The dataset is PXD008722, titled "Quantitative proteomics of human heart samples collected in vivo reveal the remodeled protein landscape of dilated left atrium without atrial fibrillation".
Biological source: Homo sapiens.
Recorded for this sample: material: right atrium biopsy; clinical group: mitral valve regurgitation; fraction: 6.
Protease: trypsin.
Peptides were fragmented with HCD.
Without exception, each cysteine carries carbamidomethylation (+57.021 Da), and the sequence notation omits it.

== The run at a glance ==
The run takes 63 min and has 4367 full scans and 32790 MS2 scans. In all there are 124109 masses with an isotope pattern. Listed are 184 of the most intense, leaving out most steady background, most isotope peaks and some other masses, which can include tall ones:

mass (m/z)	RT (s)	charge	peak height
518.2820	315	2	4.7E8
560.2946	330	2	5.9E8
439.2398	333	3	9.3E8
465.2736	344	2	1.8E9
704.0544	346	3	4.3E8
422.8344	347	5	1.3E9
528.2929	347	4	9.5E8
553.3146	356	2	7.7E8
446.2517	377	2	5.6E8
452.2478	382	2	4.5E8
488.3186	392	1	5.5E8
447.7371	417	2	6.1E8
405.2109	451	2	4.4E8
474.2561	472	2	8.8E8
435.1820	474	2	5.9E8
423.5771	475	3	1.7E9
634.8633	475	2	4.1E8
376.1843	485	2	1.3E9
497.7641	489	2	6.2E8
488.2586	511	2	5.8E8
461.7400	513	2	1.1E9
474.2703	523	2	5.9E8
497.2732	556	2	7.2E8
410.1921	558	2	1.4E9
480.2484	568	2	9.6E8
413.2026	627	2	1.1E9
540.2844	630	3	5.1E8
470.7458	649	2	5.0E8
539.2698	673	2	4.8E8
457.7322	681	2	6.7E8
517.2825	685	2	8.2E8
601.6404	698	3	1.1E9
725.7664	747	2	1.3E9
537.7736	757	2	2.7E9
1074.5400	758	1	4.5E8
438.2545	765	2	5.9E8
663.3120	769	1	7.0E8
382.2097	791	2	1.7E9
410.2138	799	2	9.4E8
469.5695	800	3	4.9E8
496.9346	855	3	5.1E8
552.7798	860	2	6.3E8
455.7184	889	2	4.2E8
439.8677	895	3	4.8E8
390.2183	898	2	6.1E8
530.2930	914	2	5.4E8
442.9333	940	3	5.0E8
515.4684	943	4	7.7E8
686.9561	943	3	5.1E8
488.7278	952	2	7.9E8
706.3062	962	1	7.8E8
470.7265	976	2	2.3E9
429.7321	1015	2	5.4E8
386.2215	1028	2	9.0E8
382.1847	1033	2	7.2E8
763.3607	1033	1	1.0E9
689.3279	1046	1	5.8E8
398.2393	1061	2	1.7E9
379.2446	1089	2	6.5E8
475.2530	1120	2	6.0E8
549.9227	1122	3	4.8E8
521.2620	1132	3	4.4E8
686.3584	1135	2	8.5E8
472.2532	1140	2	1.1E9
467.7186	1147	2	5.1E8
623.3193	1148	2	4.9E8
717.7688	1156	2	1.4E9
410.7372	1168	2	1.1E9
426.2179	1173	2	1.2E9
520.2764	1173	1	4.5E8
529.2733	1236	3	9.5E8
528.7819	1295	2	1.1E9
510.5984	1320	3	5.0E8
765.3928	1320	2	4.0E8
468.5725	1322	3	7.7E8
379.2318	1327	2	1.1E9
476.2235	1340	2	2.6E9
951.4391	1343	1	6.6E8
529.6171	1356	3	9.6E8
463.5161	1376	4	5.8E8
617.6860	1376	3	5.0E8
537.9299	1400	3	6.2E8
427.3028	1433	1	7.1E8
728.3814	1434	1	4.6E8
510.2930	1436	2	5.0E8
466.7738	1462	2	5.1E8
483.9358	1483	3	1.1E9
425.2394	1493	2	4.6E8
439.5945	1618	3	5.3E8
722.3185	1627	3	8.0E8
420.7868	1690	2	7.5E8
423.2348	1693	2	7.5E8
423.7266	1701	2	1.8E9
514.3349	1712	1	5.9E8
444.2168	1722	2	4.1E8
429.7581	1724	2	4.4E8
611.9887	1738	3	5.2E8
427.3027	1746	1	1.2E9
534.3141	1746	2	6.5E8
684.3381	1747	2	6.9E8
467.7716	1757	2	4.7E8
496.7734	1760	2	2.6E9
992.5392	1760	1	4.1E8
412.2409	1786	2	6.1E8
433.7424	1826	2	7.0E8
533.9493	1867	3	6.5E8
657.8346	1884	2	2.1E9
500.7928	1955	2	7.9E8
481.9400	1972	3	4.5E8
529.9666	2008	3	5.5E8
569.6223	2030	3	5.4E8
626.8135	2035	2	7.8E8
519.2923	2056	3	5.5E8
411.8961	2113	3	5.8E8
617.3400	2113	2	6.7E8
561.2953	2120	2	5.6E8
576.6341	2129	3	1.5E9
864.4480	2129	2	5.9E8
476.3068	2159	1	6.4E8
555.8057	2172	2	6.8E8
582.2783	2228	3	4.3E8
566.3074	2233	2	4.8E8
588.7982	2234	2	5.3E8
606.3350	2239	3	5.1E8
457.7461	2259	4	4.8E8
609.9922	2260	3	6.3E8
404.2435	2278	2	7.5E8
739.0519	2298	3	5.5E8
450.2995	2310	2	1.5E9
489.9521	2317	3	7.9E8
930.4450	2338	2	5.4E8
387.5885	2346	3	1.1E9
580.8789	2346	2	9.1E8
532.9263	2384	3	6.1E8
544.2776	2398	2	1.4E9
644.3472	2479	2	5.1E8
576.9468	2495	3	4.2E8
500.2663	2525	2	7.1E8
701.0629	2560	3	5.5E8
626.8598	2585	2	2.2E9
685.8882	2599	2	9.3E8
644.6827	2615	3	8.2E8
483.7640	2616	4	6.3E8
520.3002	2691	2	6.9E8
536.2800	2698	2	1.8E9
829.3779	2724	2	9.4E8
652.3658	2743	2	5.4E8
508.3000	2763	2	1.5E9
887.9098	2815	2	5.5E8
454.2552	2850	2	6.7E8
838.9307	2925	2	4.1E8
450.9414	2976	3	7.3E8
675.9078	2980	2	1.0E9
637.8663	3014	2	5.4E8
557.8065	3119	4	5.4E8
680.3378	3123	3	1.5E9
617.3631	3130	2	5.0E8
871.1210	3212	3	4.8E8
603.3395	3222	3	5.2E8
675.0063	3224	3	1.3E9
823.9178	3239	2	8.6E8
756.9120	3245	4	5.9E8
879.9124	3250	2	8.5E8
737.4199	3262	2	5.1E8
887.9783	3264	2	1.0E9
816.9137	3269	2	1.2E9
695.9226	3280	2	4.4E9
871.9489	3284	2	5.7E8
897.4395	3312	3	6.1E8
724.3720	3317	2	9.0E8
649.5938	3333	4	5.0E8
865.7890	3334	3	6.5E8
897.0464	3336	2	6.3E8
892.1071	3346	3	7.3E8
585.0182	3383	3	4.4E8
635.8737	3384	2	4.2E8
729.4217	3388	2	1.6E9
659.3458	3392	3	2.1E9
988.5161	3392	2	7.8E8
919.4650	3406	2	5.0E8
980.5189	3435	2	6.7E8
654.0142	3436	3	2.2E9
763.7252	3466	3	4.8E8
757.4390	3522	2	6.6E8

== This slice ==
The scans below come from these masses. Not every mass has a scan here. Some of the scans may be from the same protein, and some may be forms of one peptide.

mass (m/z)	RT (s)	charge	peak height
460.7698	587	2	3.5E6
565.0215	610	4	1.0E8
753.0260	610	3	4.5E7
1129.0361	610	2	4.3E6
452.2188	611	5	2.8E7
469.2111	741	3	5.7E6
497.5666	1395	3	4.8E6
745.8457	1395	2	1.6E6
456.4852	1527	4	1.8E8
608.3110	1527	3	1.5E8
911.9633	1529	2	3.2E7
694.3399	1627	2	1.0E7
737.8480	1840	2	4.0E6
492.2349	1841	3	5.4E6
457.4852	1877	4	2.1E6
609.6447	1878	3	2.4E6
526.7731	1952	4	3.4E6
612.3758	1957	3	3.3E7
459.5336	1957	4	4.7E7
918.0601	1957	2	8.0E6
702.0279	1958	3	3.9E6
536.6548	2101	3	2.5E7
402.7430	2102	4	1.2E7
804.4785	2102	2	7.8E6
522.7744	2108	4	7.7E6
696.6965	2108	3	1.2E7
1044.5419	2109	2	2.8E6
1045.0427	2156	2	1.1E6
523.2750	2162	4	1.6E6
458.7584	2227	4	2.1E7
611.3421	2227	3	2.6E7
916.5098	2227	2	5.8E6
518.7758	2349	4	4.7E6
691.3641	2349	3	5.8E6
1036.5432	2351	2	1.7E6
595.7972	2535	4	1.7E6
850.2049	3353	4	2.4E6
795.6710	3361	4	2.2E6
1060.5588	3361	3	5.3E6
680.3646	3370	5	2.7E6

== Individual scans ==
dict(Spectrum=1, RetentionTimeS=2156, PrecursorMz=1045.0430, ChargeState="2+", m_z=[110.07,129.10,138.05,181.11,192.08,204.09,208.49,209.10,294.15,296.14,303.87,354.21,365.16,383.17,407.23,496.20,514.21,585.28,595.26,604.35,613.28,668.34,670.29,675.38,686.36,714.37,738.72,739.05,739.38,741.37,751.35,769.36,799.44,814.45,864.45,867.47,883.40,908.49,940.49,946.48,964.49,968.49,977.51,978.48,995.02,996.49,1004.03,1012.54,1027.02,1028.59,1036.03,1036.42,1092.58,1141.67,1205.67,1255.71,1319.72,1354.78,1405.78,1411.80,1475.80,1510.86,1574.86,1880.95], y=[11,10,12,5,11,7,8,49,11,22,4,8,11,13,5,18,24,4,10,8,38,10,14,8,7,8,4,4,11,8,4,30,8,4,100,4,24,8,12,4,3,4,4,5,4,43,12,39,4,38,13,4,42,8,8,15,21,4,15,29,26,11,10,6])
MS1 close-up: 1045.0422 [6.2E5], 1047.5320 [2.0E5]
Annotation: 294.15 (y2), 407.23 (y3), 668.34 (y6), 739.38 (y7), 867.47 (y8), 1092.58 (y10), 1205.67 (y11), 1319.72 (y12), 1475.80 (y14), 1574.86 (y15), 940.49 (y18²⁺), 209.10 (b2), 296.14 (b3), 383.17 (b4), 514.21 (b5), 613.28 (b6), 670.29 (b7), 769.36 (b8), 883.40 (b9), 996.49 (b10), 129.10 (y1-H2O), 604.35 (y6-CH4SO), 675.38 (y7-CH4SO), 1028.59 (y10-CH4SO), 1141.67 (y11-CH4SO), 1255.71 (y12-CH4SO), 1354.78 (y13-CH4SO), 1411.80 (y14-CH4SO), 1510.86 (y15-CH4SO), 908.49 (y18-CH4SO²⁺), 365.16 (b4-H2O), 496.20 (b5-H2O), 595.26 (b6-H2O), 751.35 (b8-H2O), 978.48 (b10-H2O), 181.11 (a2), 585.28 (a6), 741.37 (a8), 968.49 (a10), 1012.54 (prec-CH4SO²⁺), 1036.03 (prec-NH3²⁺), 354.21 (int(PQK)), 110.07 (imm H)
Potential peptides:
  AHSSMVGVNLPQKAGGFLM[Oxidation]K as its M+1 isotope (99%)

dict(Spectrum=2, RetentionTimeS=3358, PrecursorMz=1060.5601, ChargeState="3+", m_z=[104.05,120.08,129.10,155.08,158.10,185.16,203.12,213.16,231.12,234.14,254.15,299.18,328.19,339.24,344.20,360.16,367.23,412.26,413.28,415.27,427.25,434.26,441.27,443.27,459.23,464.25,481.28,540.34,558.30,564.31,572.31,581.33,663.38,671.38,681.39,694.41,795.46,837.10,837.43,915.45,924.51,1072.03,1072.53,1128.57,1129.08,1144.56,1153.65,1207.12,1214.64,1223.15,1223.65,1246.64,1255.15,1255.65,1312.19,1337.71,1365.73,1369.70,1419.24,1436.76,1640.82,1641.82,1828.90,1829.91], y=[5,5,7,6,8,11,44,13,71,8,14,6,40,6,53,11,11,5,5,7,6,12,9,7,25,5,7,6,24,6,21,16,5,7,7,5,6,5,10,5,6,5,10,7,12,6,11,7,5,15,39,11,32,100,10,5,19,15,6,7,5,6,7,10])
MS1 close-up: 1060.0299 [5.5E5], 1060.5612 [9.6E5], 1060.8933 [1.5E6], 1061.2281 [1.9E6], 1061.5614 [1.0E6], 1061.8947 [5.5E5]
Annotation: 234.14 (y2), 434.26 (y4), 581.33 (y5), 694.41 (y6), 795.46 (y7), 1153.65 (y10), 1365.73 (y12), 1436.76 (y13), 1640.82 (y15), 1828.90 (y17), 1072.03 (y20²⁺), 1255.15 (y24²⁺), 231.12 (b2), 344.20 (b3), 443.27 (b4), 558.30 (b5), 671.38 (b6), 129.10 (y1-H2O), 1223.15 (y24-CH4SO²⁺), 1246.64 (y24-NH3²⁺), 203.12 (a2), 415.27 (a4), 155.08 (int(PG)), 185.16 (int(VL-CO)), 213.16 (int(VL)), 254.15 (int(PGV)), 328.19 (int(LVD)), 367.23 (int(LPGV)), 427.25 (int(VLVD)), 441.27 (int(LVDL)), 481.28 (int(PGVIN)), 104.05 (imm M), 120.08 (imm F), 1072.53 (y20²⁺ isotope), 1223.65 (y24-CH4SO²⁺ isotope), 1641.82 (y15 isotope), 1829.91 (y17 isotope)
Potential peptides:
  MVLVDLPGVINTVTSGM[Oxidation]APDTKETIFSISK (99%)

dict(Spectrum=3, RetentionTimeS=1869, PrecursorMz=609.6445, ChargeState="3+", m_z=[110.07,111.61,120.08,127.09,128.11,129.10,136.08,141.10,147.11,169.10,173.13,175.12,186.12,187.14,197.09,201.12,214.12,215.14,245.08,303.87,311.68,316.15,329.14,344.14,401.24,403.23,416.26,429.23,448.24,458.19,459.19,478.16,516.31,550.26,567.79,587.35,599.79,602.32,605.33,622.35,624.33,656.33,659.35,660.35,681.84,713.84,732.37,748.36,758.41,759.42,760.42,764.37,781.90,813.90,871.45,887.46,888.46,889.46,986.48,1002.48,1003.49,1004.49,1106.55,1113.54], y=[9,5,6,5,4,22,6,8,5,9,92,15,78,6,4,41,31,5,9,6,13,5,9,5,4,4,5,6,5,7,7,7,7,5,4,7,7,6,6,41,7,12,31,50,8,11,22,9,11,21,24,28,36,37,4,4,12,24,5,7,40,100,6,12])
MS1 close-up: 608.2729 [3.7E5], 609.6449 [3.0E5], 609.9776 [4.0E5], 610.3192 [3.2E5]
Annotation: 175.12 (y1), 622.35 (y5), 311.68 (y5²⁺), 550.26 (y9²⁺), 599.79 (y10²⁺), 656.33 (y11²⁺), 713.84 (y12²⁺), 764.37 (y13²⁺), 813.90 (y14²⁺), 201.12 (b2), 401.24 (b4), 605.33 (y5-NH3), 567.79 (y10-CH4SO²⁺), 624.33 (y11-CH4SO²⁺), 681.84 (y12-CH4SO²⁺), 732.37 (y13-CH4SO²⁺), 781.90 (y14-CH4SO²⁺), 173.13 (a2), 316.15 (int(VTD)), 429.23 (int(IVTD)), 448.24 (int(PHGR)), 478.16 (int(SQM[Oxidation]D)), 110.07 (imm H)
Potential peptides:
  SIVTDLVSQM[Oxidation]DPHGRR (99%)

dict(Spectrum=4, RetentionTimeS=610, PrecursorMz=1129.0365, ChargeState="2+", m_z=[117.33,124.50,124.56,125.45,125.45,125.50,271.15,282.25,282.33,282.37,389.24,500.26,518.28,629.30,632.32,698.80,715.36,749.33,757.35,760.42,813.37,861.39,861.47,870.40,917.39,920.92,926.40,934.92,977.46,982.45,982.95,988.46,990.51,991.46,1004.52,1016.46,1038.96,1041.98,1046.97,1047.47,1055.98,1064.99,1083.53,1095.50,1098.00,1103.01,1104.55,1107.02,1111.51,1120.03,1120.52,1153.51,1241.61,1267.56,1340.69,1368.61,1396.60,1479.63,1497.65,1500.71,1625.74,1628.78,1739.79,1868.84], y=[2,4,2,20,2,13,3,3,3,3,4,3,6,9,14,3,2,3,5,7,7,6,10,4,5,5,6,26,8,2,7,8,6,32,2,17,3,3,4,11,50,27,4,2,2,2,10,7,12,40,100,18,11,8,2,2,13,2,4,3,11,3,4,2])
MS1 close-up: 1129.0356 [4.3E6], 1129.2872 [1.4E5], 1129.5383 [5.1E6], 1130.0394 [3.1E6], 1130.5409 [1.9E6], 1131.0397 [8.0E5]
Annotation: 389.24 (y3), 518.28 (y4), 632.32 (y5), 760.42 (y6), 861.47 (y7), 990.51 (y8), 1104.55 (y9), 1241.61 (y10), 1340.69 (y11), 1500.71 (y12), 1628.78 (y13), 271.15 (b2), 500.26 (b4), 629.30 (b5), 757.35 (b6), 917.39 (b7), 1016.46 (b8), 1153.51 (b9), 1267.56 (b10), 1396.60 (b11), 698.80 (b11²⁺), 1497.65 (b12), 749.33 (b12²⁺), 1625.74 (b13), 813.37 (b13²⁺), 1739.79 (b14), 870.40 (b14²⁺), 1868.84 (b15), 934.92 (b15²⁺), 991.46 (b16²⁺), 1055.98 (b17²⁺), 1479.63 (b12-H2O), 861.39 (b14-H2O²⁺), 926.40 (b15-NH3²⁺), 982.45 (b16-H2O²⁺), 982.95 (b16-NH3²⁺), 1046.97 (b17-H2O²⁺), 1047.47 (b17-NH3²⁺), 988.46 (a8), 1368.61 (a11), 1120.03 (prec-H2O²⁺), 1120.52 (prec-NH3²⁺)
Potential peptides:
  NRTQEQCVHNETKNELEK (99%)

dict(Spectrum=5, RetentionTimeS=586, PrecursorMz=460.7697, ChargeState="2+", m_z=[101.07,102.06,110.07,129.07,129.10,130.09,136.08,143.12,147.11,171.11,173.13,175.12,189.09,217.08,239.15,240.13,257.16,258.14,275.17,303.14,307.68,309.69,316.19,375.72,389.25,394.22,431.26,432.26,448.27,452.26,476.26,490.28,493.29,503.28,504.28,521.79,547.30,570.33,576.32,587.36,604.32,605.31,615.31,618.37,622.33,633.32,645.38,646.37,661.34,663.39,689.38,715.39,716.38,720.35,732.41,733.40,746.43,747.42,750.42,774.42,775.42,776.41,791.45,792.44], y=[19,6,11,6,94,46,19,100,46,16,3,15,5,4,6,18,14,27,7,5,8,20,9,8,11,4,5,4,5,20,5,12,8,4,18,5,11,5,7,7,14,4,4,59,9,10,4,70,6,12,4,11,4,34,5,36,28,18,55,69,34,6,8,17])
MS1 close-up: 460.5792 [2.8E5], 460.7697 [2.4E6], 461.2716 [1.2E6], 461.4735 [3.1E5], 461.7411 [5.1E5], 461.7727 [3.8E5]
Annotation: 147.11 (y1), 275.17 (y2), 431.26 (y4), 587.36 (y5), 750.42 (y6), 375.72 (y6²⁺), 432.26 (y7²⁺), 171.11 (b2), 490.28 (b4), 547.30 (b5), 646.37 (b6), 774.42 (b7), 129.10 (y1-H2O), 130.09 (y1-NH3), 257.16 (y2-H2O), 258.14 (y2-NH3), 570.33 (y5-NH3), 733.40 (y6-NH3), 143.12 (a2), 618.37 (a6), 746.43 (a7), 452.26 (prec-NH3²⁺), 476.26 (int(YRGV)), 101.07 (imm Q), 136.08 (imm Y)
Potential peptides:
  GIYRGVQK (99%)
Likely also present: KSKDTVSEDTIR/3 at m/z 460.24, with 175.12 (y1), 389.25 (y3), 504.28 (y4), 633.32 (y5), 720.35 (y6)

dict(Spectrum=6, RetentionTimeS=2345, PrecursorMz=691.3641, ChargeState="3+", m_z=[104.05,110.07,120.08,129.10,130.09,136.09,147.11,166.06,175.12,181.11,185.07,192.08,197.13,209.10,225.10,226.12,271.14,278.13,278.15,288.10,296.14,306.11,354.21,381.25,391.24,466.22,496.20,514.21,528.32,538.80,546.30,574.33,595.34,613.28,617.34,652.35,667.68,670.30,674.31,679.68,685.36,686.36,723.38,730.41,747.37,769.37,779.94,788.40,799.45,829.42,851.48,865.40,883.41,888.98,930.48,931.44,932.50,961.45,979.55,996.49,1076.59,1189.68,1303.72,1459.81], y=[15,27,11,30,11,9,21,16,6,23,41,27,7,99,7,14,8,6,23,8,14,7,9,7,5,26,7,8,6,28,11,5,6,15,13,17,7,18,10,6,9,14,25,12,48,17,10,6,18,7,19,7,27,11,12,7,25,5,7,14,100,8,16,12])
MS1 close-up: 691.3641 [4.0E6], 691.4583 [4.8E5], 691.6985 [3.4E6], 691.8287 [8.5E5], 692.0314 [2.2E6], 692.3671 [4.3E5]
Annotation: 147.11 (y1), 278.15 (y2), 391.24 (y3), 652.35 (y6), 723.38 (y7), 851.48 (y8), 1076.59 (y10), 538.80 (y10²⁺), 1189.68 (y11), 1303.72 (y12), 1459.81 (y14), 730.41 (y14²⁺), 779.94 (y15²⁺), 888.98 (y17²⁺), 932.50 (y18²⁺), 667.68 (y19³⁺), 209.10 (b2), 296.14 (b3), 514.21 (b5), 613.28 (b6), 670.30 (b7), 769.37 (b8), 883.41 (b9), 996.49 (b10), 129.10 (y1-H2O), 130.09 (y1-NH3), 278.13 (b3-H2O), 496.20 (b5-H2O), 865.40 (b9-H2O), 181.11 (a2), 685.36 (prec-H2O³⁺), 225.10 (int(HS)), 226.12 (int(PQ)), 271.14 (int(GVN)), 288.10 (int(SSM-H2O)), 306.11 (int(SSM)), 354.21 (int(PQK)), 104.05 (imm M), 110.07 (imm H), 120.08 (imm F)
Potential peptides:
  AHSSMVGVNLPQKAGGFLMK (99%)

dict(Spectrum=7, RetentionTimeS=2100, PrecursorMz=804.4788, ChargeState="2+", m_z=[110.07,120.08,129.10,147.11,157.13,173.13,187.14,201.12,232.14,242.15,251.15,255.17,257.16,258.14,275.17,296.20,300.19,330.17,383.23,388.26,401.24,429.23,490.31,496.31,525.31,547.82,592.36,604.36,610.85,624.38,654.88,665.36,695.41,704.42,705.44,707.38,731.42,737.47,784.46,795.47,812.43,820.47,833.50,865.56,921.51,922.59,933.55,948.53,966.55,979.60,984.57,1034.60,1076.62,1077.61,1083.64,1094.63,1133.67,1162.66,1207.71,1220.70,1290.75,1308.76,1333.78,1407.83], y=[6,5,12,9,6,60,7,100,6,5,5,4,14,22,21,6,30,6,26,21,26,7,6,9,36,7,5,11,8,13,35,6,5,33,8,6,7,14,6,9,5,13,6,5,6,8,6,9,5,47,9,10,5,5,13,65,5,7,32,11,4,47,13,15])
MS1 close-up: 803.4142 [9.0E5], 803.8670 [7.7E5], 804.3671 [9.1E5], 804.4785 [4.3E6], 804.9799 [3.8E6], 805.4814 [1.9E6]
Annotation: 147.11 (y1), 275.17 (y2), 388.26 (y3), 525.31 (y4), 624.38 (y5), 737.47 (y6), 865.56 (y7), 922.59 (y8), 979.60 (y9), 490.31 (y9²⁺), 1094.63 (y10), 547.82 (y10²⁺), 1207.71 (y11), 604.36 (y11²⁺), 1308.76 (y12), 654.88 (y12²⁺), 1407.83 (y13), 704.42 (y13²⁺), 201.12 (b2), 300.19 (b3), 401.24 (b4), 984.57 (b10), 1083.64 (b11), 1220.70 (b12), 610.85 (b12²⁺), 1333.78 (b13), 731.42 (b14²⁺), 129.10 (y1-H2O), 257.16 (y2-H2O), 258.14 (y2-NH3), 1076.62 (y10-H2O), 1077.61 (y10-NH3), 1290.75 (y12-H2O), 695.41 (y13-H2O²⁺), 383.23 (b4-H2O), 496.31 (b5-H2O), 173.13 (a2), 795.47 (prec-H2O²⁺), 242.15 (int(LQ)), 251.15 (int(HL)), 330.17 (int(TLD)), 429.23 (int(VTLD)), 110.07 (imm H)
Potential peptides:
  SIVTLDGGKLVHLQK (99%)

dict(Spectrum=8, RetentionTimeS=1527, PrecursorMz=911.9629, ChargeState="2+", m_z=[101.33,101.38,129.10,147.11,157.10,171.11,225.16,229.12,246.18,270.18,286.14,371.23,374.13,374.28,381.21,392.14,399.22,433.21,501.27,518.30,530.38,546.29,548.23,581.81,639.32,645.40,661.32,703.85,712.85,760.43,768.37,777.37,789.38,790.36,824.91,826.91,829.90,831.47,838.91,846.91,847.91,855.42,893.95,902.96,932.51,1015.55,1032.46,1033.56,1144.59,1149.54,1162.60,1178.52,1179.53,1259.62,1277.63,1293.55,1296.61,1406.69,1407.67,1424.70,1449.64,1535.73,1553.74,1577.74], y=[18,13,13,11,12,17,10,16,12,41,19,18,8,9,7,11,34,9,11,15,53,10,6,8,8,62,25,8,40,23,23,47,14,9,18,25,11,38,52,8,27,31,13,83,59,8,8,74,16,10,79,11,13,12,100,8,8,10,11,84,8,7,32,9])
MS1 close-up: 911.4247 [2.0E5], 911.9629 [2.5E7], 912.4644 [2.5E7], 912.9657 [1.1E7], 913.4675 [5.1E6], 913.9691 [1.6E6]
Annotation: 147.11 (y1), 246.18 (y2), 374.28 (y3), 530.38 (y4), 645.40 (y5), 760.43 (y6), 831.47 (y7), 932.51 (y8), 1033.56 (y9), 1162.60 (y10), 581.81 (y10²⁺), 1277.63 (y11), 639.32 (y11²⁺), 1424.70 (y12), 712.85 (y12²⁺), 1553.74 (y13), 777.37 (y13²⁺), 826.91 (y14²⁺), 855.42 (y15²⁺), 171.11 (b2), 270.18 (b3), 399.22 (b4), 546.29 (b5), 661.32 (b6), 790.36 (b7), 1178.52 (b11), 1293.55 (b12), 1449.64 (b13), 1577.74 (b14), 789.38 (b14²⁺), 838.91 (b15²⁺), 129.10 (y1-H2O), 1015.55 (y9-H2O), 1144.59 (y10-H2O), 1259.62 (y11-H2O), 1406.69 (y12-H2O), 1407.67 (y12-NH3), 703.85 (y12-H2O²⁺), 1535.73 (y13-H2O), 768.37 (y13-H2O²⁺), 846.91 (y15-NH3²⁺), 381.21 (b4-H2O), 829.90 (b15-H2O²⁺), 371.23 (a4), 518.30 (a5), 902.96 (prec-H2O²⁺), 157.10 (int(GV)), 229.12 (int(VE)), 286.14 (int(GVE)), 374.13 (int(EFD-H2O)), 392.14 (int(EFD)), 433.21 (int(GVEF)), 1179.53 (b11 isotope)
Potential peptides:
  LGVEFDETTADDRKVK (99%)

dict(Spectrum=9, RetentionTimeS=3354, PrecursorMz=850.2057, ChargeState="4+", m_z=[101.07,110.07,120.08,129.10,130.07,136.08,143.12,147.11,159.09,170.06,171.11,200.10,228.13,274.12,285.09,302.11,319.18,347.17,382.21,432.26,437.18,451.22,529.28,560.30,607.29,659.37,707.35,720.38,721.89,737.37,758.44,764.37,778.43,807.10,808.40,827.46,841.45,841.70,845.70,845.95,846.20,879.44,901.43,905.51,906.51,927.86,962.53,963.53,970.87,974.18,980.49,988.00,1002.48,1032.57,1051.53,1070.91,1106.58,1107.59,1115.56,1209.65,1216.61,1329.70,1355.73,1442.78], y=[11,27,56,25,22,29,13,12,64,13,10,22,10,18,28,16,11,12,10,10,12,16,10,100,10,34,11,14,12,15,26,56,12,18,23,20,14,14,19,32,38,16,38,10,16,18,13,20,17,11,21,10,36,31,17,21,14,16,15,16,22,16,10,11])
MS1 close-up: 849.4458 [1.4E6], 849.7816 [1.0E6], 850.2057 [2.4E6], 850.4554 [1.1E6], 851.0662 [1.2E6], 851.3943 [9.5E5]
Annotation: 707.35 (y6), 764.37 (y7), 901.43 (y8), 451.22 (y8²⁺), 1002.48 (y9), 1115.56 (y10), 1216.61 (y11), 1329.70 (y12), 1442.78 (y13), 721.89 (y13²⁺), 778.43 (y14²⁺), 927.86 (y25³⁺), 970.87 (y26³⁺), 1032.57 (y28³⁺), 1070.91 (y29³⁺), 302.11 (b2), 274.12 (a2), 845.70 (prec-NH3⁴⁺), 101.07 (imm Q), 110.07 (imm H), 159.09 (imm W), 845.95 (prec-NH3⁴⁺ isotope), 846.20 (prec-NH3⁴⁺ 2nd isotope)
Potential peptides:
  WDGQETTLVRELIDGKLILTLTHGTAVCTR as its M+1 isotope (90%)

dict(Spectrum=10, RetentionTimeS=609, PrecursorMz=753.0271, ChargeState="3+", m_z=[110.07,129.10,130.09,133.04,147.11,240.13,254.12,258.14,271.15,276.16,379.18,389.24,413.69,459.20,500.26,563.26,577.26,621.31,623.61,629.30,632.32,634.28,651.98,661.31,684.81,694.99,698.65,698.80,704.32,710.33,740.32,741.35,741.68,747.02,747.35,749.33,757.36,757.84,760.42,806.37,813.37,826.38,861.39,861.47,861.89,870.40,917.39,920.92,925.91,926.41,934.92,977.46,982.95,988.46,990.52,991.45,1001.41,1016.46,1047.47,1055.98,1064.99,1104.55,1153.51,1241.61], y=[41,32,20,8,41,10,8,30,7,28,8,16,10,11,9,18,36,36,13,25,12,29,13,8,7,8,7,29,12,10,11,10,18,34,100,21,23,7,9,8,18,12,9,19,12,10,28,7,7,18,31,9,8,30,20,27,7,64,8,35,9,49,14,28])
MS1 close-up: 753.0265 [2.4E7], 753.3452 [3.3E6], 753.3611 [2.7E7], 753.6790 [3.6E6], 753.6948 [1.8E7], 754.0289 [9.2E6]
The same neutral mass as scan 4, in a different charge state and at about the same time. Shared peaks include that scan's b17²⁺, y3, y5, y6, y7, y8, y9 and y10.
Annotation: 147.11 (y1), 276.16 (y2), 389.24 (y3), 632.32 (y5), 760.42 (y6), 861.47 (y7), 990.52 (y8), 1104.55 (y9), 1241.61 (y10), 621.31 (y10²⁺), 271.15 (b2), 500.26 (b4), 629.30 (b5), 757.36 (b6), 379.18 (b6²⁺), 917.39 (b7), 459.20 (b7²⁺), 1016.46 (b8), 1153.51 (b9), 577.26 (b9²⁺), 634.28 (b10²⁺), 698.80 (b11²⁺), 749.33 (b12²⁺), 813.37 (b13²⁺), 870.40 (b14²⁺), 934.92 (b15²⁺), 1055.98 (b17²⁺), 129.10 (y1-H2O), 130.09 (y1-NH3), 258.14 (y2-H2O), 806.37 (y13-NH3²⁺), 254.12 (b2-NH3), 861.39 (b14-H2O²⁺), 861.89 (b14-NH3²⁺), 925.91 (b15-H2O²⁺), 926.41 (b15-NH3²⁺), 982.95 (b16-NH3²⁺), 1047.47 (b17-NH3²⁺), 988.46 (a8), 747.02 (prec-H2O³⁺), 747.35 (prec-NH3³⁺), 110.07 (imm H), 133.04 (imm C(cam))
Potential peptides:
  NRTQEQCVHNETKNELEK (99%)

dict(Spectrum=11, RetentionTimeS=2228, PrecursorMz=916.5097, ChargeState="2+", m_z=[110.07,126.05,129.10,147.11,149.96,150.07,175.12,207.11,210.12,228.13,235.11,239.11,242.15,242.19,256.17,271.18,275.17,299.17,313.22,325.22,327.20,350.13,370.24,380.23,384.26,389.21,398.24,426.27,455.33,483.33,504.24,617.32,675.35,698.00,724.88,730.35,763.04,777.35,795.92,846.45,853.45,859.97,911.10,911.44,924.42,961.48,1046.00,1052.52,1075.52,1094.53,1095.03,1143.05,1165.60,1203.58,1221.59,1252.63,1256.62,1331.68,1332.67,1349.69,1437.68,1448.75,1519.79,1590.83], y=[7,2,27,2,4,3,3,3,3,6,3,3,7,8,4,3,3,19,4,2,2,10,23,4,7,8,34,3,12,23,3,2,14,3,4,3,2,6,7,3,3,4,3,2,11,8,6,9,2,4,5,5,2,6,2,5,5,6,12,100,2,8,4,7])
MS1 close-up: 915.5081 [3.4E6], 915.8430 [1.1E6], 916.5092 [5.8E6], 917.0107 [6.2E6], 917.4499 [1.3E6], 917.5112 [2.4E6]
Annotation: 147.11 (y1), 275.17 (y3), 389.21 (y4), 504.24 (y5), 617.32 (y6), 777.35 (y7), 924.42 (y8), 1052.52 (y9), 1165.60 (y10), 1252.63 (y11), 1349.69 (y12), 675.35 (y12²⁺), 1448.75 (y13), 724.88 (y13²⁺), 1519.79 (y14), 1590.83 (y15), 795.92 (y15²⁺), 859.97 (y16²⁺), 242.19 (b2), 313.22 (b3), 384.26 (b4), 483.33 (b5), 129.10 (y1-H2O), 1331.68 (y12-H2O), 1332.67 (y12-NH3), 455.33 (a5), 242.15 (int(AAV)), 271.18 (int(KAA)), 370.24 (int(KAAV)), 426.27 (int(PSIK))
Potential peptides:
  IKAAVPSIKFCLDNGAK (99%)

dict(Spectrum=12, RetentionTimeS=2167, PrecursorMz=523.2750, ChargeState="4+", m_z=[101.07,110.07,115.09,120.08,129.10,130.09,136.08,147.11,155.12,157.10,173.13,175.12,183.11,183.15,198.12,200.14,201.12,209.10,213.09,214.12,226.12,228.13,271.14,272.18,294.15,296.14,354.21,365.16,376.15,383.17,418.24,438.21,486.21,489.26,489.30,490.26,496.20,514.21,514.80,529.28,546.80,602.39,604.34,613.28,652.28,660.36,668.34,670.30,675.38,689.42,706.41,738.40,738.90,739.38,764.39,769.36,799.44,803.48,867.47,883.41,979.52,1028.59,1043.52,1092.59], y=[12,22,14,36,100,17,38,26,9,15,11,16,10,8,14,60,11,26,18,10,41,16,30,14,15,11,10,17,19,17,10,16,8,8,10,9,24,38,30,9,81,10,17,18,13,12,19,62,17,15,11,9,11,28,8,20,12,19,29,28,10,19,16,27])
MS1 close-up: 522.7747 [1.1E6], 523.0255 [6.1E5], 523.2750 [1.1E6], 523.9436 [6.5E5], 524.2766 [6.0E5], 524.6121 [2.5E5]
Annotation: 147.11 (y1), 294.15 (y2), 668.34 (y6), 739.38 (y7), 867.47 (y8), 1092.59 (y10), 546.80 (y10²⁺), 660.36 (y12²⁺), 738.40 (y14²⁺), 209.10 (b2), 296.14 (b3), 383.17 (b4), 514.21 (b5), 613.28 (b6), 670.30 (b7), 769.36 (b8), 883.41 (b9), 129.10 (y1-H2O), 130.09 (y1-NH3), 604.34 (y6-CH4SO), 675.38 (y7-CH4SO), 803.48 (y8-CH4SO), 1028.59 (y10-CH4SO), 514.80 (y10-CH4SO²⁺), 706.41 (y14-CH4SO²⁺), 365.16 (b4-H2O), 496.20 (b5-H2O), 652.28 (b7-H2O), 486.21 (a5), 157.10 (int(VG)), 198.12 (int(PQ-CO)), 200.14 (int(KA)), 214.12 (int(VN)), 226.12 (int(PQ)), 228.13 (int(NL)), 271.14 (int(GVN)), 354.21 (int(PQK)), 101.07 (imm Q), 110.07 (imm H), 120.08 (imm F), 738.90 (y14²⁺ isotope)
Potential peptides:
  AHSSMVGVNLPQKAGGFLM[Oxidation]K as its M+2 isotope (99%)

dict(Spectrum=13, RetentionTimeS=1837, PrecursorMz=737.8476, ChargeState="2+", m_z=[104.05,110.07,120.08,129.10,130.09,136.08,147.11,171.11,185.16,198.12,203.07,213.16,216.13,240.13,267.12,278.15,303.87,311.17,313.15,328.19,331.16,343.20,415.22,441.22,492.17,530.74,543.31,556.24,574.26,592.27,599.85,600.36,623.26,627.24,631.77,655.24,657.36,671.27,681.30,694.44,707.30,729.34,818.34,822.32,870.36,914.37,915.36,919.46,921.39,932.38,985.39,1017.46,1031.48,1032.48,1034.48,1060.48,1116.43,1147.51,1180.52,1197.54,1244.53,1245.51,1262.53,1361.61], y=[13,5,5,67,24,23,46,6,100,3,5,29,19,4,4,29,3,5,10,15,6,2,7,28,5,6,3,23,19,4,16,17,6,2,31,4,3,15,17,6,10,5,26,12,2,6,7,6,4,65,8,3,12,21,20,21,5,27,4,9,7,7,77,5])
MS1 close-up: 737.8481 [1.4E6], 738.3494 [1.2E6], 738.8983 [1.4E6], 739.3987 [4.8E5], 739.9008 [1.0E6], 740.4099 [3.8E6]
Annotation: 147.11 (y1), 278.15 (y2), 441.22 (y3), 556.24 (y4), 671.27 (y5), 818.34 (y6), 932.38 (y7), 1060.48 (y8), 530.74 (y8²⁺), 1147.51 (y9), 574.26 (y9²⁺), 1262.53 (y10), 631.77 (y10²⁺), 1361.61 (y11), 681.30 (y11²⁺), 213.16 (b2), 328.19 (b3), 415.22 (b4), 543.31 (b5), 657.36 (b6), 919.46 (b8), 1034.48 (b9), 1197.54 (b10), 129.10 (y1-H2O), 130.09 (y1-NH3), 914.37 (y7-H2O), 915.36 (y7-NH3), 1244.53 (y10-H2O), 1245.51 (y10-NH3), 623.26 (y10-NH3²⁺), 1180.52 (b10-NH3), 185.16 (a2), 729.34 (prec-NH3²⁺), 198.12 (int(SK-H2O)), 203.07 (int(DS)), 216.13 (int(SK)), 313.15 (int(DSK-H2O)), 331.16 (int(DSK)), 492.17 (int(NFDD)), 104.05 (imm M), 120.08 (imm F), 136.08 (imm Y)
Potential peptides:
  LVDSKNFDDYMK (99%)

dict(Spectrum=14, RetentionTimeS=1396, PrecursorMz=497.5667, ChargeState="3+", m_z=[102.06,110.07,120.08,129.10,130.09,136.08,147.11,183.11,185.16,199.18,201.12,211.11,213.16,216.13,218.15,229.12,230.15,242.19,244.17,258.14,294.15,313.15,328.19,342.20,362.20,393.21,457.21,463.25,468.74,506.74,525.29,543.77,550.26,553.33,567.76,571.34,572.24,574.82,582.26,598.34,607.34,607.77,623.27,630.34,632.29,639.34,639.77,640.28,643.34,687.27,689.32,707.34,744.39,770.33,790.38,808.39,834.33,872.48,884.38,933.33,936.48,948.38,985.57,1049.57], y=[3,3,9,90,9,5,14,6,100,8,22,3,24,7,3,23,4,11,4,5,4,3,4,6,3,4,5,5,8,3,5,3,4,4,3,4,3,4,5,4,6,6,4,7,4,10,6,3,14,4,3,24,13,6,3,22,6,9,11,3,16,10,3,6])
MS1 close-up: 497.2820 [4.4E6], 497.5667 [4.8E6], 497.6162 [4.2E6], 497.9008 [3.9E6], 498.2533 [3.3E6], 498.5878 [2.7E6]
Relative to scan 13, the neutral mass is about 16.00 Da heavier. Recurring here: scan 13's b2, b3 and y1. Moved by the same mass: that scan's y2 to 294.15, y3 to 457.21, y4 to 572.24, y5 to 687.27, y6 to 834.33.
Annotation: 147.11 (y1), 294.15 (y2), 457.21 (y3), 572.24 (y4), 687.27 (y5), 834.33 (y6), 948.38 (y7), 582.26 (y9²⁺), 639.77 (y10²⁺), 213.16 (b2), 328.19 (b3), 129.10 (y1-H2O), 130.09 (y1-NH3), 230.15 (y2-CH4SO), 393.21 (y3-CH4SO), 623.27 (y5-CH4SO), 770.33 (y6-CH4SO), 884.38 (y7-CH4SO), 550.26 (y9-CH4SO²⁺), 607.77 (y10-CH4SO²⁺), 639.34 (b6-H2O), 185.16 (a2), 120.08 (imm F), 136.08 (imm Y)
Potential peptides:
  LVDSKNFDDYM[Oxidation]K (99%)
Likely also present: LVEVIKTPM[Oxidation]TSQK/3 at m/z 497.28, with 342.20 (b3), 362.20 (y3), 463.25 (y4), 707.34 (y6), 808.39 (y7), 936.48 (y8), 1049.57 (y9)

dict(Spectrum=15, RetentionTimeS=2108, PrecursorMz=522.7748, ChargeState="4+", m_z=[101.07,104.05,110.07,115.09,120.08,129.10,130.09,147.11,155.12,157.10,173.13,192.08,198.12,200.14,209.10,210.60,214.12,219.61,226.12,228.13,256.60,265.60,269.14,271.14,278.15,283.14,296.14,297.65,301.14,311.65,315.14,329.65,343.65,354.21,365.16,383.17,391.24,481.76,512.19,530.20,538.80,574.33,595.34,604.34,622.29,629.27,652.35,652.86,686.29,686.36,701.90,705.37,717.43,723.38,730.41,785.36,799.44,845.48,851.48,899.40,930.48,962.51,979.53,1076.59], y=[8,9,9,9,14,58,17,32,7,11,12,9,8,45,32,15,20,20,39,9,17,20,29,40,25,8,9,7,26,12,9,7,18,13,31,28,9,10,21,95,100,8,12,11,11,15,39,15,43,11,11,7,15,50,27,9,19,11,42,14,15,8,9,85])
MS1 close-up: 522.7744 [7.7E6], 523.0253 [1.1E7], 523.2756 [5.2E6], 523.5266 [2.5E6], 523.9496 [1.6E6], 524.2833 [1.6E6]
Against scan 6, the neutral mass is about 16.00 Da heavier. Shared peaks include that scan's y2, y3, y6, y7, y8, y10, y10²⁺ and y14²⁺. Moved by the same mass: that scan's b5 to 530.20, b6 to 629.27, b7 to 686.29, b8 to 785.36, b9 to 899.40.
Annotation: 147.11 (y1), 278.15 (y2), 391.24 (y3), 652.35 (y6), 723.38 (y7), 851.48 (y8), 979.53 (y9), 1076.59 (y10), 538.80 (y10²⁺), 595.34 (y11²⁺), 701.90 (y13²⁺), 730.41 (y14²⁺), 209.10 (b2), 296.14 (b3), 383.17 (b4), 530.20 (b5), 265.60 (b5²⁺), 629.27 (b6), 315.14 (b6²⁺), 686.29 (b7), 343.65 (b7²⁺), 785.36 (b8), 899.40 (b9), 129.10 (y1-H2O), 130.09 (y1-NH3), 962.51 (y9-NH3), 481.76 (y9-NH3²⁺), 365.16 (b4-H2O), 512.19 (b5-H2O), 256.60 (b5-H2O²⁺), 622.29 (b7-CH4SO), 157.10 (int(VG)), 198.12 (int(PQ-CO)), 200.14 (int(KA)), 214.12 (int(VN)), 226.12 (int(PQ)), 228.13 (int(NL)), 271.14 (int(GVN)), 354.21 (int(PQK)), 101.07 (imm Q), 104.05 (imm M), 110.07 (imm H), 120.08 (imm F)
Potential peptides:
  AHSSM[Oxidation]VGVNLPQKAGGFLMK (99%)

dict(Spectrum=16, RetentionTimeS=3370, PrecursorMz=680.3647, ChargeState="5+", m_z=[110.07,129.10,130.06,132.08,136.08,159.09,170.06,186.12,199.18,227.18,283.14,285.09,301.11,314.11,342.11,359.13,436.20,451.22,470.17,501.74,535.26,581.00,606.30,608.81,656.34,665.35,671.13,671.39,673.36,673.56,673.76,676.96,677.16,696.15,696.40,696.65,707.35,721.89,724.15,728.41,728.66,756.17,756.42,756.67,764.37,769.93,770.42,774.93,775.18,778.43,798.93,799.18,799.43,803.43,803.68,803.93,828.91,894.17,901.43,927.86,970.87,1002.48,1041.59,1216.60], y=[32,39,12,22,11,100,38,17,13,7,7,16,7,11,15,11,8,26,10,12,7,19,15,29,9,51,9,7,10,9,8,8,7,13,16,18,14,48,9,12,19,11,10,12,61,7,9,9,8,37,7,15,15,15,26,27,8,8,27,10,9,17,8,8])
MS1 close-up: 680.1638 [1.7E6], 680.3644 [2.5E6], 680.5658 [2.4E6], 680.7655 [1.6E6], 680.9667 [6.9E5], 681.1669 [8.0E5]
Annotation: 436.20 (y3), 535.26 (y4), 606.30 (y5), 707.35 (y6), 764.37 (y7), 901.43 (y8), 451.22 (y8²⁺), 1002.48 (y9), 501.74 (y9²⁺), 1216.60 (y11), 608.81 (y11²⁺), 665.35 (y12²⁺), 721.89 (y13²⁺), 778.43 (y14²⁺), 581.00 (y16³⁺), 1041.59 (y19²⁺), 894.17 (y24³⁺), 927.86 (y25³⁺), 970.87 (y26³⁺), 359.13 (b3), 828.91 (b14²⁺), 656.34 (y12-H2O²⁺), 769.93 (y14-NH3²⁺), 470.17 (b4-NH3), 186.12 (int(GK)), 199.18 (int(LI-CO)), 227.18 (int(LI)), 301.11 (int(DGQ)), 110.07 (imm H), 159.09 (imm W), 770.42 (y14-NH3²⁺ isotope)
Potential peptides:
  WDGQETTLVRELIDGKLILTLTHGTAVCTR as its M+1 isotope (99%)

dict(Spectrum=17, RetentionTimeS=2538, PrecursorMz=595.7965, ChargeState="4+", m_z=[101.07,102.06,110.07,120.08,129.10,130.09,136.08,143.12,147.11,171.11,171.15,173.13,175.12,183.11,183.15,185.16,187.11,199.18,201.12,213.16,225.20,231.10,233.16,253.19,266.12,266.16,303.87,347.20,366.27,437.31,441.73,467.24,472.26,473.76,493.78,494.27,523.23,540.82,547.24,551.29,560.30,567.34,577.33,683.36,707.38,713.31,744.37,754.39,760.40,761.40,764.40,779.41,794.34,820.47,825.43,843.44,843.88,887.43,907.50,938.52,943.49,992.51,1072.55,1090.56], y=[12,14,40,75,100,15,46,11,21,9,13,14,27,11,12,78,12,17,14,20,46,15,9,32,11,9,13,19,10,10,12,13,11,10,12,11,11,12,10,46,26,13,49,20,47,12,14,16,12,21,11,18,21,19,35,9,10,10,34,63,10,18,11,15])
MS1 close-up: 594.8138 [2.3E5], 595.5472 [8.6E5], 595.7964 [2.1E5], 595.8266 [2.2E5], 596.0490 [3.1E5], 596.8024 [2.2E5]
Annotation: 175.12 (y1), 347.20 (y3), 494.27 (y4), 551.29 (y5), 707.38 (y7), 820.47 (y8), 907.50 (y9), 213.16 (b2), 185.16 (a2), 120.08 (imm F), 136.08 (imm Y)
Potential peptides:
  LVDSKNFDDYM[Oxidation]KSLGVGFATR as its M+1 isotope (85%)

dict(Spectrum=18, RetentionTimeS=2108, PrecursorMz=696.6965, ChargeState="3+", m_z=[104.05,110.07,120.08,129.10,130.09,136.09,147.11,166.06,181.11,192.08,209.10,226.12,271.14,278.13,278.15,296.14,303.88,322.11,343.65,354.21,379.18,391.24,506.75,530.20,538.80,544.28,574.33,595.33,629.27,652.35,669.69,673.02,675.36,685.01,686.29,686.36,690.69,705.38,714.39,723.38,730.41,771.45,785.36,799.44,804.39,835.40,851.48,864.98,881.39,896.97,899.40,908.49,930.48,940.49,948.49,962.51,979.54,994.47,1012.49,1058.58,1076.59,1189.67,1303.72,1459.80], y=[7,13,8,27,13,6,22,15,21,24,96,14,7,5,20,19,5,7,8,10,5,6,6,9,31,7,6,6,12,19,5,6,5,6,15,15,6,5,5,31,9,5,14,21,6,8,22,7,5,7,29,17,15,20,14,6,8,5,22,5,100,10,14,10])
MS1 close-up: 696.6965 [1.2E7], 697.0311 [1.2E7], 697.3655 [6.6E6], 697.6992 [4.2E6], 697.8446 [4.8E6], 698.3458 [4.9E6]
The same neutral mass as scan 15, in a different charge state and at about the same time. Shared peaks include that scan's y3, y6, y7, y8, y9, y10, y10²⁺ and y14²⁺.
Annotation: 147.11 (y1), 278.15 (y2), 391.24 (y3), 595.33 (y5), 652.35 (y6), 723.38 (y7), 851.48 (y8), 979.54 (y9), 1076.59 (y10), 538.80 (y10²⁺), 1189.67 (y11), 1303.72 (y12), 1459.80 (y14), 730.41 (y14²⁺), 896.97 (y17²⁺), 940.49 (y18²⁺), 673.02 (y19³⁺), 209.10 (b2), 296.14 (b3), 530.20 (b5), 629.27 (b6), 686.29 (b7), 343.65 (b7²⁺), 785.36 (b8), 899.40 (b9), 1012.49 (b10), 506.75 (b10²⁺), 129.10 (y1-H2O), 130.09 (y1-NH3), 962.51 (y9-NH3), 864.98 (y17-CH4SO²⁺), 908.49 (y18-CH4SO²⁺), 278.13 (b3-H2O), 835.40 (b9-CH4SO), 881.39 (b9-H2O), 948.49 (b10-CH4SO), 994.47 (b10-H2O), 181.11 (a2), 675.36 (prec-CH4SO³⁺), 690.69 (prec-H2O³⁺), 226.12 (int(PQ)), 271.14 (int(GVN)), 322.11 (int(SSM[Oxidation])), 354.21 (int(PQK)), 104.05 (imm M), 110.07 (imm H), 120.08 (imm F)
Potential peptides:
  AHSSM[Oxidation]VGVNLPQKAGGFLMK (99%)

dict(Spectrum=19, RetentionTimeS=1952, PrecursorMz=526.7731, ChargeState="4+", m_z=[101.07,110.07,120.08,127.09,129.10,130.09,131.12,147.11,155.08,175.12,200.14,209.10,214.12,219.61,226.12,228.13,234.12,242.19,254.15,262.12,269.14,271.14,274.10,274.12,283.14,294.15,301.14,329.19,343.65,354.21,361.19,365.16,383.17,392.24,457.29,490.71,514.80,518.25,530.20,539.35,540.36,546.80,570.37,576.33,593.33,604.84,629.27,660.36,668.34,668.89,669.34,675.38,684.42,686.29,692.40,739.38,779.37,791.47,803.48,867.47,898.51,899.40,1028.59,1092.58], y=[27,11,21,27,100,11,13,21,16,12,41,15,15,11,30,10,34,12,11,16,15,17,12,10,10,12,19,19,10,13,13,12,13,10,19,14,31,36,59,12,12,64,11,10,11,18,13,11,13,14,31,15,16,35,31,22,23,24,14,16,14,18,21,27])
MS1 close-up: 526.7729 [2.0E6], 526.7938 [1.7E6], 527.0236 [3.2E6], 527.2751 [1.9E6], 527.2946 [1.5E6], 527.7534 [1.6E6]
Against scan 15, this peptide measures about 15.99 Da heavier. Recurring here: scan 15's b2, b4, b5, b6, b7, b7²⁺, b9 and y1. Moved by the same mass: scan 15's y2 to 294.15, y6 to 668.34, y7 to 739.38, y8 to 867.47, y10 to 1092.58.
Annotation: 147.11 (y1), 294.15 (y2), 668.34 (y6), 739.38 (y7), 867.47 (y8), 1092.58 (y10), 546.80 (y10²⁺), 660.36 (y12²⁺), 209.10 (b2), 383.17 (b4), 530.20 (b5), 629.27 (b6), 686.29 (b7), 343.65 (b7²⁺), 899.40 (b9), 129.10 (y1-H2O), 130.09 (y1-NH3), 269.14 (y4-NH3²⁺), 675.38 (y7-CH4SO), 803.48 (y8-CH4SO), 1028.59 (y10-CH4SO), 514.80 (y10-CH4SO²⁺), 365.16 (b4-H2O), 262.12 (int(GGF)), 271.14 (int(GVN)), 354.21 (int(PQK)), 101.07 (imm Q), 110.07 (imm H), 120.08 (imm F)
Potential peptides:
  AHSSM[Oxidation]VGVNLPQKAGGFLM[Oxidation]K (99%)
Likely also present: GPQVSGELKGPGVDVNLKGPR/4 at m/z 526.79, with 155.08 (b2), 175.12 (y1), 283.14 (b3), 329.19 (y3), 457.29 (y4), 570.37 (y5), 684.42 (y6), 898.51 (y8)

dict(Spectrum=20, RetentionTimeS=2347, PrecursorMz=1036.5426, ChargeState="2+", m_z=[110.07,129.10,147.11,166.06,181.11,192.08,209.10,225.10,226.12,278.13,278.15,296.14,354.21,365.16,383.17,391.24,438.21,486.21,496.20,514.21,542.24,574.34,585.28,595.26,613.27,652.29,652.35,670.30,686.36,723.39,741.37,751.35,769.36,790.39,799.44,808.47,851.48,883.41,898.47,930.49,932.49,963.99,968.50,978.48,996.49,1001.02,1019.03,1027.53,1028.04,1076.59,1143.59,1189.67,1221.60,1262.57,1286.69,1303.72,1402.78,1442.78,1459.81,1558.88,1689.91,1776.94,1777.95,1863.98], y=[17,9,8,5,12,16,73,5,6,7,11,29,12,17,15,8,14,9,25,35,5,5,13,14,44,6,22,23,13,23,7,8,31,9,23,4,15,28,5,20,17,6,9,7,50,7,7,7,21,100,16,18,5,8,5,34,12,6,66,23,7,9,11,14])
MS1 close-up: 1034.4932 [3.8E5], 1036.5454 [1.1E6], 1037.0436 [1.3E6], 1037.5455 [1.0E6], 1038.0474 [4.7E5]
The same neutral mass as scan 6, at another charge and at about the same time. The peaks in common include scan 6's y6, y7, y8, y10, y11, y12, y14 and y18²⁺.
Annotation: 147.11 (y1), 278.15 (y2), 391.24 (y3), 652.35 (y6), 723.39 (y7), 851.48 (y8), 1076.59 (y10), 1189.67 (y11), 1303.72 (y12), 1402.78 (y13), 1459.81 (y14), 1558.88 (y15), 1689.91 (y16), 1776.94 (y17), 1863.98 (y18), 932.49 (y18²⁺), 1001.02 (y19²⁺), 209.10 (b2), 296.14 (b3), 383.17 (b4), 514.21 (b5), 613.27 (b6), 670.30 (b7), 769.36 (b8), 883.41 (b9), 996.49 (b10), 1221.60 (b12), 129.10 (y1-H2O), 1286.69 (y12-NH3), 1442.78 (y14-NH3), 278.13 (b3-H2O), 365.16 (b4-H2O), 496.20 (b5-H2O), 595.26 (b6-H2O), 652.29 (b7-H2O), 751.35 (b8-H2O), 978.48 (b10-H2O), 181.11 (a2), 486.21 (a5), 585.28 (a6), 741.37 (a8), 968.50 (a10), 1027.53 (prec-H2O²⁺), 1028.04 (prec-NH3²⁺), 225.10 (int(HS)), 226.12 (int(PQ)), 354.21 (int(PQK)), 110.07 (imm H), 1777.95 (y17 isotope)
Potential peptides:
  AHSSMVGVNLPQKAGGFLMK (99%)

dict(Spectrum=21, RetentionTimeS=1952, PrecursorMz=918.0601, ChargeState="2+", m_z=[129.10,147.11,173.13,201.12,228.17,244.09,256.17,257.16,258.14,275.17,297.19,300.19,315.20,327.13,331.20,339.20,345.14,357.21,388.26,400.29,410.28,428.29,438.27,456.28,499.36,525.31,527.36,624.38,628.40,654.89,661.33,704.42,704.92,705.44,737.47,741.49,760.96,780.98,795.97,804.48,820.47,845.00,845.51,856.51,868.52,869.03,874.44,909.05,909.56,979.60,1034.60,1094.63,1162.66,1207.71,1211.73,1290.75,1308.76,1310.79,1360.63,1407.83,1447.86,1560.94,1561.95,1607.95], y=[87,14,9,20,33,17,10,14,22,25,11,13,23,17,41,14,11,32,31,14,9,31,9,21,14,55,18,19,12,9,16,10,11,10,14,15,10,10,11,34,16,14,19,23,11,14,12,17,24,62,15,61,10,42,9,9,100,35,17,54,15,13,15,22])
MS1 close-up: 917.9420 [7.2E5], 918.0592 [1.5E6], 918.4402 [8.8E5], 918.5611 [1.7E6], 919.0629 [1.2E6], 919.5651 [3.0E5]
Against scan 7, the neutral mass is about 227.16 Da heavier. The peaks in common include that scan's y6, y9, y10, y11, y12, y12²⁺, y13 and y13²⁺. Shifted by that mass: scan 7's b2 to 428.29 (b4 here), b3 to 527.36 (b5 here), b4 to 628.40 (b6 here), b10 to 1211.73 (b12 here), b12 to 1447.86 (b14 here).
Annotation: 147.11 (y1), 275.17 (y2), 388.26 (y3), 525.31 (y4), 624.38 (y5), 737.47 (y6), 979.60 (y9), 1094.63 (y10), 1207.71 (y11), 1308.76 (y12), 654.89 (y12²⁺), 1407.83 (y13), 704.42 (y13²⁺), 760.96 (y14²⁺), 1607.95 (y15), 804.48 (y15²⁺), 868.52 (y16²⁺), 228.17 (b2), 315.20 (b3), 428.29 (b4), 527.36 (b5), 628.40 (b6), 741.49 (b7), 856.51 (b8), 1211.73 (b12), 1447.86 (b14), 1560.94 (b15), 780.98 (b15²⁺), 845.00 (b16²⁺), 129.10 (y1-H2O), 257.16 (y2-H2O), 258.14 (y2-NH3), 1290.75 (y12-H2O), 297.19 (b3-H2O), 410.28 (b4-H2O), 400.29 (a4), 499.36 (a5), 909.05 (prec-H2O²⁺), 173.13 (int(SI-CO)), 201.12 (int(SI)), 300.19 (int(SIV)), 704.92 (y13²⁺ isotope), 845.51 (b16²⁺ isotope), 869.03 (y16²⁺ isotope), 909.56 (prec-H2O²⁺ isotope), 1561.95 (b15 isotope)
Potential peptides:
  VKSIVTLDGGKLVHLQK (99%)

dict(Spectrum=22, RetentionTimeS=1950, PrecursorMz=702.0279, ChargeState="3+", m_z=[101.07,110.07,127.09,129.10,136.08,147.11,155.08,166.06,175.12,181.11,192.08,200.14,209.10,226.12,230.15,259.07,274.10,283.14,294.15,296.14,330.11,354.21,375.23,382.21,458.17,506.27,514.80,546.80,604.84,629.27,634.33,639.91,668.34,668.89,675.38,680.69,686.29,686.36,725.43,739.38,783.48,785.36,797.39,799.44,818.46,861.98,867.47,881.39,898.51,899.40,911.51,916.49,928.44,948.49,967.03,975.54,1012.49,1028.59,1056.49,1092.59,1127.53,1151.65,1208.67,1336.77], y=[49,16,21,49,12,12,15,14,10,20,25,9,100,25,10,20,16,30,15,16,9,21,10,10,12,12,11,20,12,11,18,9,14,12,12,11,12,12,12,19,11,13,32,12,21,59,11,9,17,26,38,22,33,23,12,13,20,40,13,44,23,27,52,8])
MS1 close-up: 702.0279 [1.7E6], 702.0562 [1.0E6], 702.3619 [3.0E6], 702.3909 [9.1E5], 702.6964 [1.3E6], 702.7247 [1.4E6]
The same neutral mass as scan 19, in a different charge state and at about the same time. The peaks in common include scan 19's b9, y1, y2, y6, y7, y8, y10 and y10²⁺.
Annotation: 147.11 (y1), 294.15 (y2), 668.34 (y6), 739.38 (y7), 867.47 (y8), 1092.59 (y10), 546.80 (y10²⁺), 948.49 (y18²⁺), 209.10 (b2), 296.14 (b3), 629.27 (b6), 686.29 (b7), 785.36 (b8), 899.40 (b9), 1012.49 (b10), 129.10 (y1-H2O), 230.15 (y2-CH4SO), 675.38 (y7-CH4SO), 1028.59 (y10-CH4SO), 514.80 (y10-CH4SO²⁺), 916.49 (y18-CH4SO²⁺), 881.39 (b9-H2O), 181.11 (a2), 680.69 (prec-CH4SO³⁺), 354.21 (int(PQK)), 101.07 (imm Q), 110.07 (imm H)
Potential peptides:
  AHSSM[Oxidation]VGVNLPQKAGGFLM[Oxidation]K (99%)
Likely also present: GPQVSGELKGPGVDVNLKGPR/3 at m/z 702.06, with 155.08 (b2), 175.12 (y1), 283.14 (b3), 382.21 (b4), 783.48 (y7), 898.51 (y8), 1151.65 (y11), 1208.67 (y12), 1336.77 (y13)

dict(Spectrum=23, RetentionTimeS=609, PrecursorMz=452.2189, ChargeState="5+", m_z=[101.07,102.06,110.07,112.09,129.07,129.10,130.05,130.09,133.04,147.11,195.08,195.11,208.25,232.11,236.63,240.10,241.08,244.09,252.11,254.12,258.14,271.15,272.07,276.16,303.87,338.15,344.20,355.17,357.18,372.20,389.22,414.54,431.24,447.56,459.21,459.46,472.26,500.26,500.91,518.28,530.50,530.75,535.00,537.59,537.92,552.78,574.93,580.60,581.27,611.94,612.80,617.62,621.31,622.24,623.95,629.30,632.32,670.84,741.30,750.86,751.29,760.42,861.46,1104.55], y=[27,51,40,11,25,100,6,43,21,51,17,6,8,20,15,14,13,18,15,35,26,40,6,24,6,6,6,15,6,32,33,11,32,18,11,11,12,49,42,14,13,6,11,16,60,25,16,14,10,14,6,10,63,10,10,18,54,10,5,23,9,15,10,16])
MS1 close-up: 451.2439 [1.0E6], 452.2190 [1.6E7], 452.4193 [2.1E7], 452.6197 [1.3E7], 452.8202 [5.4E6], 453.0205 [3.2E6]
The same neutral mass as scan 4, in a different charge state and at about the same time. The peaks in common include scan 4's b2, b4, b5, y4, y5, y6, y7 and y9.
Annotation: 147.11 (y1), 276.16 (y2), 518.28 (y4), 632.32 (y5), 760.42 (y6), 861.46 (y7), 431.24 (y7²⁺), 1104.55 (y9), 552.78 (y9²⁺), 621.31 (y10²⁺), 414.54 (y10³⁺), 670.84 (y11²⁺), 447.56 (y11³⁺), 750.86 (y12²⁺), 500.91 (y12³⁺), 271.15 (b2), 372.20 (b3), 500.26 (b4), 629.30 (b5), 580.60 (b14³⁺), 129.10 (y1-H2O), 130.09 (y1-NH3), 258.14 (y2-H2O), 254.12 (b2-NH3), 355.17 (b3-NH3), 344.20 (a3), 472.26 (a4), 244.09 (int(NE)), 252.11 (int(HN)), 357.18 (int(NEL)), 101.07 (imm Q), 102.06 (imm E), 110.07 (imm H), 112.09 (imm R-NH3), 133.04 (imm C(cam))
Potential peptides:
  NRTQEQCVHNETKNELEK (99%)

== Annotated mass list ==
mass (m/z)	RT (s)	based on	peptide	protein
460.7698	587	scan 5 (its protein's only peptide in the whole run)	GIYRGVQK	TATDN1 (rests on one peptide)
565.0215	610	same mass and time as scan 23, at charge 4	NRTQEQCVHNETKNELEK	OPA1
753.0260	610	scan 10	NRTQEQCVHNETKNELEK	OPA1
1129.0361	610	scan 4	NRTQEQCVHNETKNELEK	OPA1
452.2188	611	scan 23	NRTQEQCVHNETKNELEK	OPA1
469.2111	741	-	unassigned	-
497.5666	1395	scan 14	LVDSKNFDDYM[Oxidation]K	FABP3
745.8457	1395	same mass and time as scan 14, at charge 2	LVDSKNFDDYM[Oxidation]K	FABP3
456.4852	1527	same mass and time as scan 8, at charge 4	LGVEFDETTADDRKVK	FABP3
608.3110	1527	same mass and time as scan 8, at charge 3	LGVEFDETTADDRKVK	FABP3
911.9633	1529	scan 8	LGVEFDETTADDRKVK	FABP3
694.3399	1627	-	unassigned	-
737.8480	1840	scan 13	LVDSKNFDDYMK	FABP3
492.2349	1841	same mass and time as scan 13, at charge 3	LVDSKNFDDYMK	FABP3
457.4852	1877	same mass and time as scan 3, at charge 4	SIVTDLVSQM[Oxidation]DPHGRR	OPA1
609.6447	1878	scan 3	SIVTDLVSQM[Oxidation]DPHGRR	OPA1
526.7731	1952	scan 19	AHSSM[Oxidation]VGVNLPQKAGGFLM[Oxidation]K	PGK1
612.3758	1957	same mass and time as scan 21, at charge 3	VKSIVTLDGGKLVHLQK	FABP3
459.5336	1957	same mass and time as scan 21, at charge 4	VKSIVTLDGGKLVHLQK	FABP3
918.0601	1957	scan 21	VKSIVTLDGGKLVHLQK	FABP3
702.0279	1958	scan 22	AHSSM[Oxidation]VGVNLPQKAGGFLM[Oxidation]K	PGK1
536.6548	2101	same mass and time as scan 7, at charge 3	SIVTLDGGKLVHLQK	FABP3
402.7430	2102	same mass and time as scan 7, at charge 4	SIVTLDGGKLVHLQK	FABP3
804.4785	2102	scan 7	SIVTLDGGKLVHLQK	FABP3
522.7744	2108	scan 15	AHSSM[Oxidation]VGVNLPQKAGGFLMK	PGK1
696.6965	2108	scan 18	AHSSM[Oxidation]VGVNLPQKAGGFLMK	PGK1
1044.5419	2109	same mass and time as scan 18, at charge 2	AHSSM[Oxidation]VGVNLPQKAGGFLMK	PGK1
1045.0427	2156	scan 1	AHSSMVGVNLPQKAGGFLM[Oxidation]K as its M+1 isotope	PGK1
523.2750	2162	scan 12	AHSSMVGVNLPQKAGGFLM[Oxidation]K as its M+2 isotope	PGK1
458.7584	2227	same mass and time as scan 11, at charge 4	IKAAVPSIKFCLDNGAK	PGK1
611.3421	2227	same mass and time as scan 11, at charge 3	IKAAVPSIKFCLDNGAK	PGK1
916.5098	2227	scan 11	IKAAVPSIKFCLDNGAK	PGK1
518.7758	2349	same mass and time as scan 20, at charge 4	AHSSMVGVNLPQKAGGFLMK	PGK1
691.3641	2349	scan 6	AHSSMVGVNLPQKAGGFLMK	PGK1
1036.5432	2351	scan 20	AHSSMVGVNLPQKAGGFLMK	PGK1
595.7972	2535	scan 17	LVDSKNFDDYM[Oxidation]KSLGVGFATR as its M+1 isotope	FABP3
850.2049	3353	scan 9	WDGQETTLVRELIDGKLILTLTHGTAVCTR as its M+1 isotope	FABP3
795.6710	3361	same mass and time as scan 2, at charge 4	MVLVDLPGVINTVTSGM[Oxidation]APDTKETIFSISK	OPA1
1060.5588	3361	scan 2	MVLVDLPGVINTVTSGM[Oxidation]APDTKETIFSISK	OPA1
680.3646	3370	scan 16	WDGQETTLVRELIDGKLILTLTHGTAVCTR as its M+1 isotope	FABP3

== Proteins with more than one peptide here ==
- Scans 1, 6, 11, 12, 15, 18, 19, 20 and 22: 2 peptides of Phosphoglycerate kinase 1 (PGK1, P00558). These scans cover residues 40-56 and 172-191 of its 417 residues.
- Scans 2, 3, 4, 10 and 23: 3 peptides of Dynamin-like GTPase OPA1, mitochondrial (OPA1, O60313). These scans cover residues 394-423, 446-461 and 780-797 of its 960 residues.
- Scans 7, 8, 9, 13, 14, 16, 17 and 21: 6 peptides of Fatty acid-binding protein, heart (FABP3, P05413). These scans cover residues 11-31 and 67-127 of its 133 residues.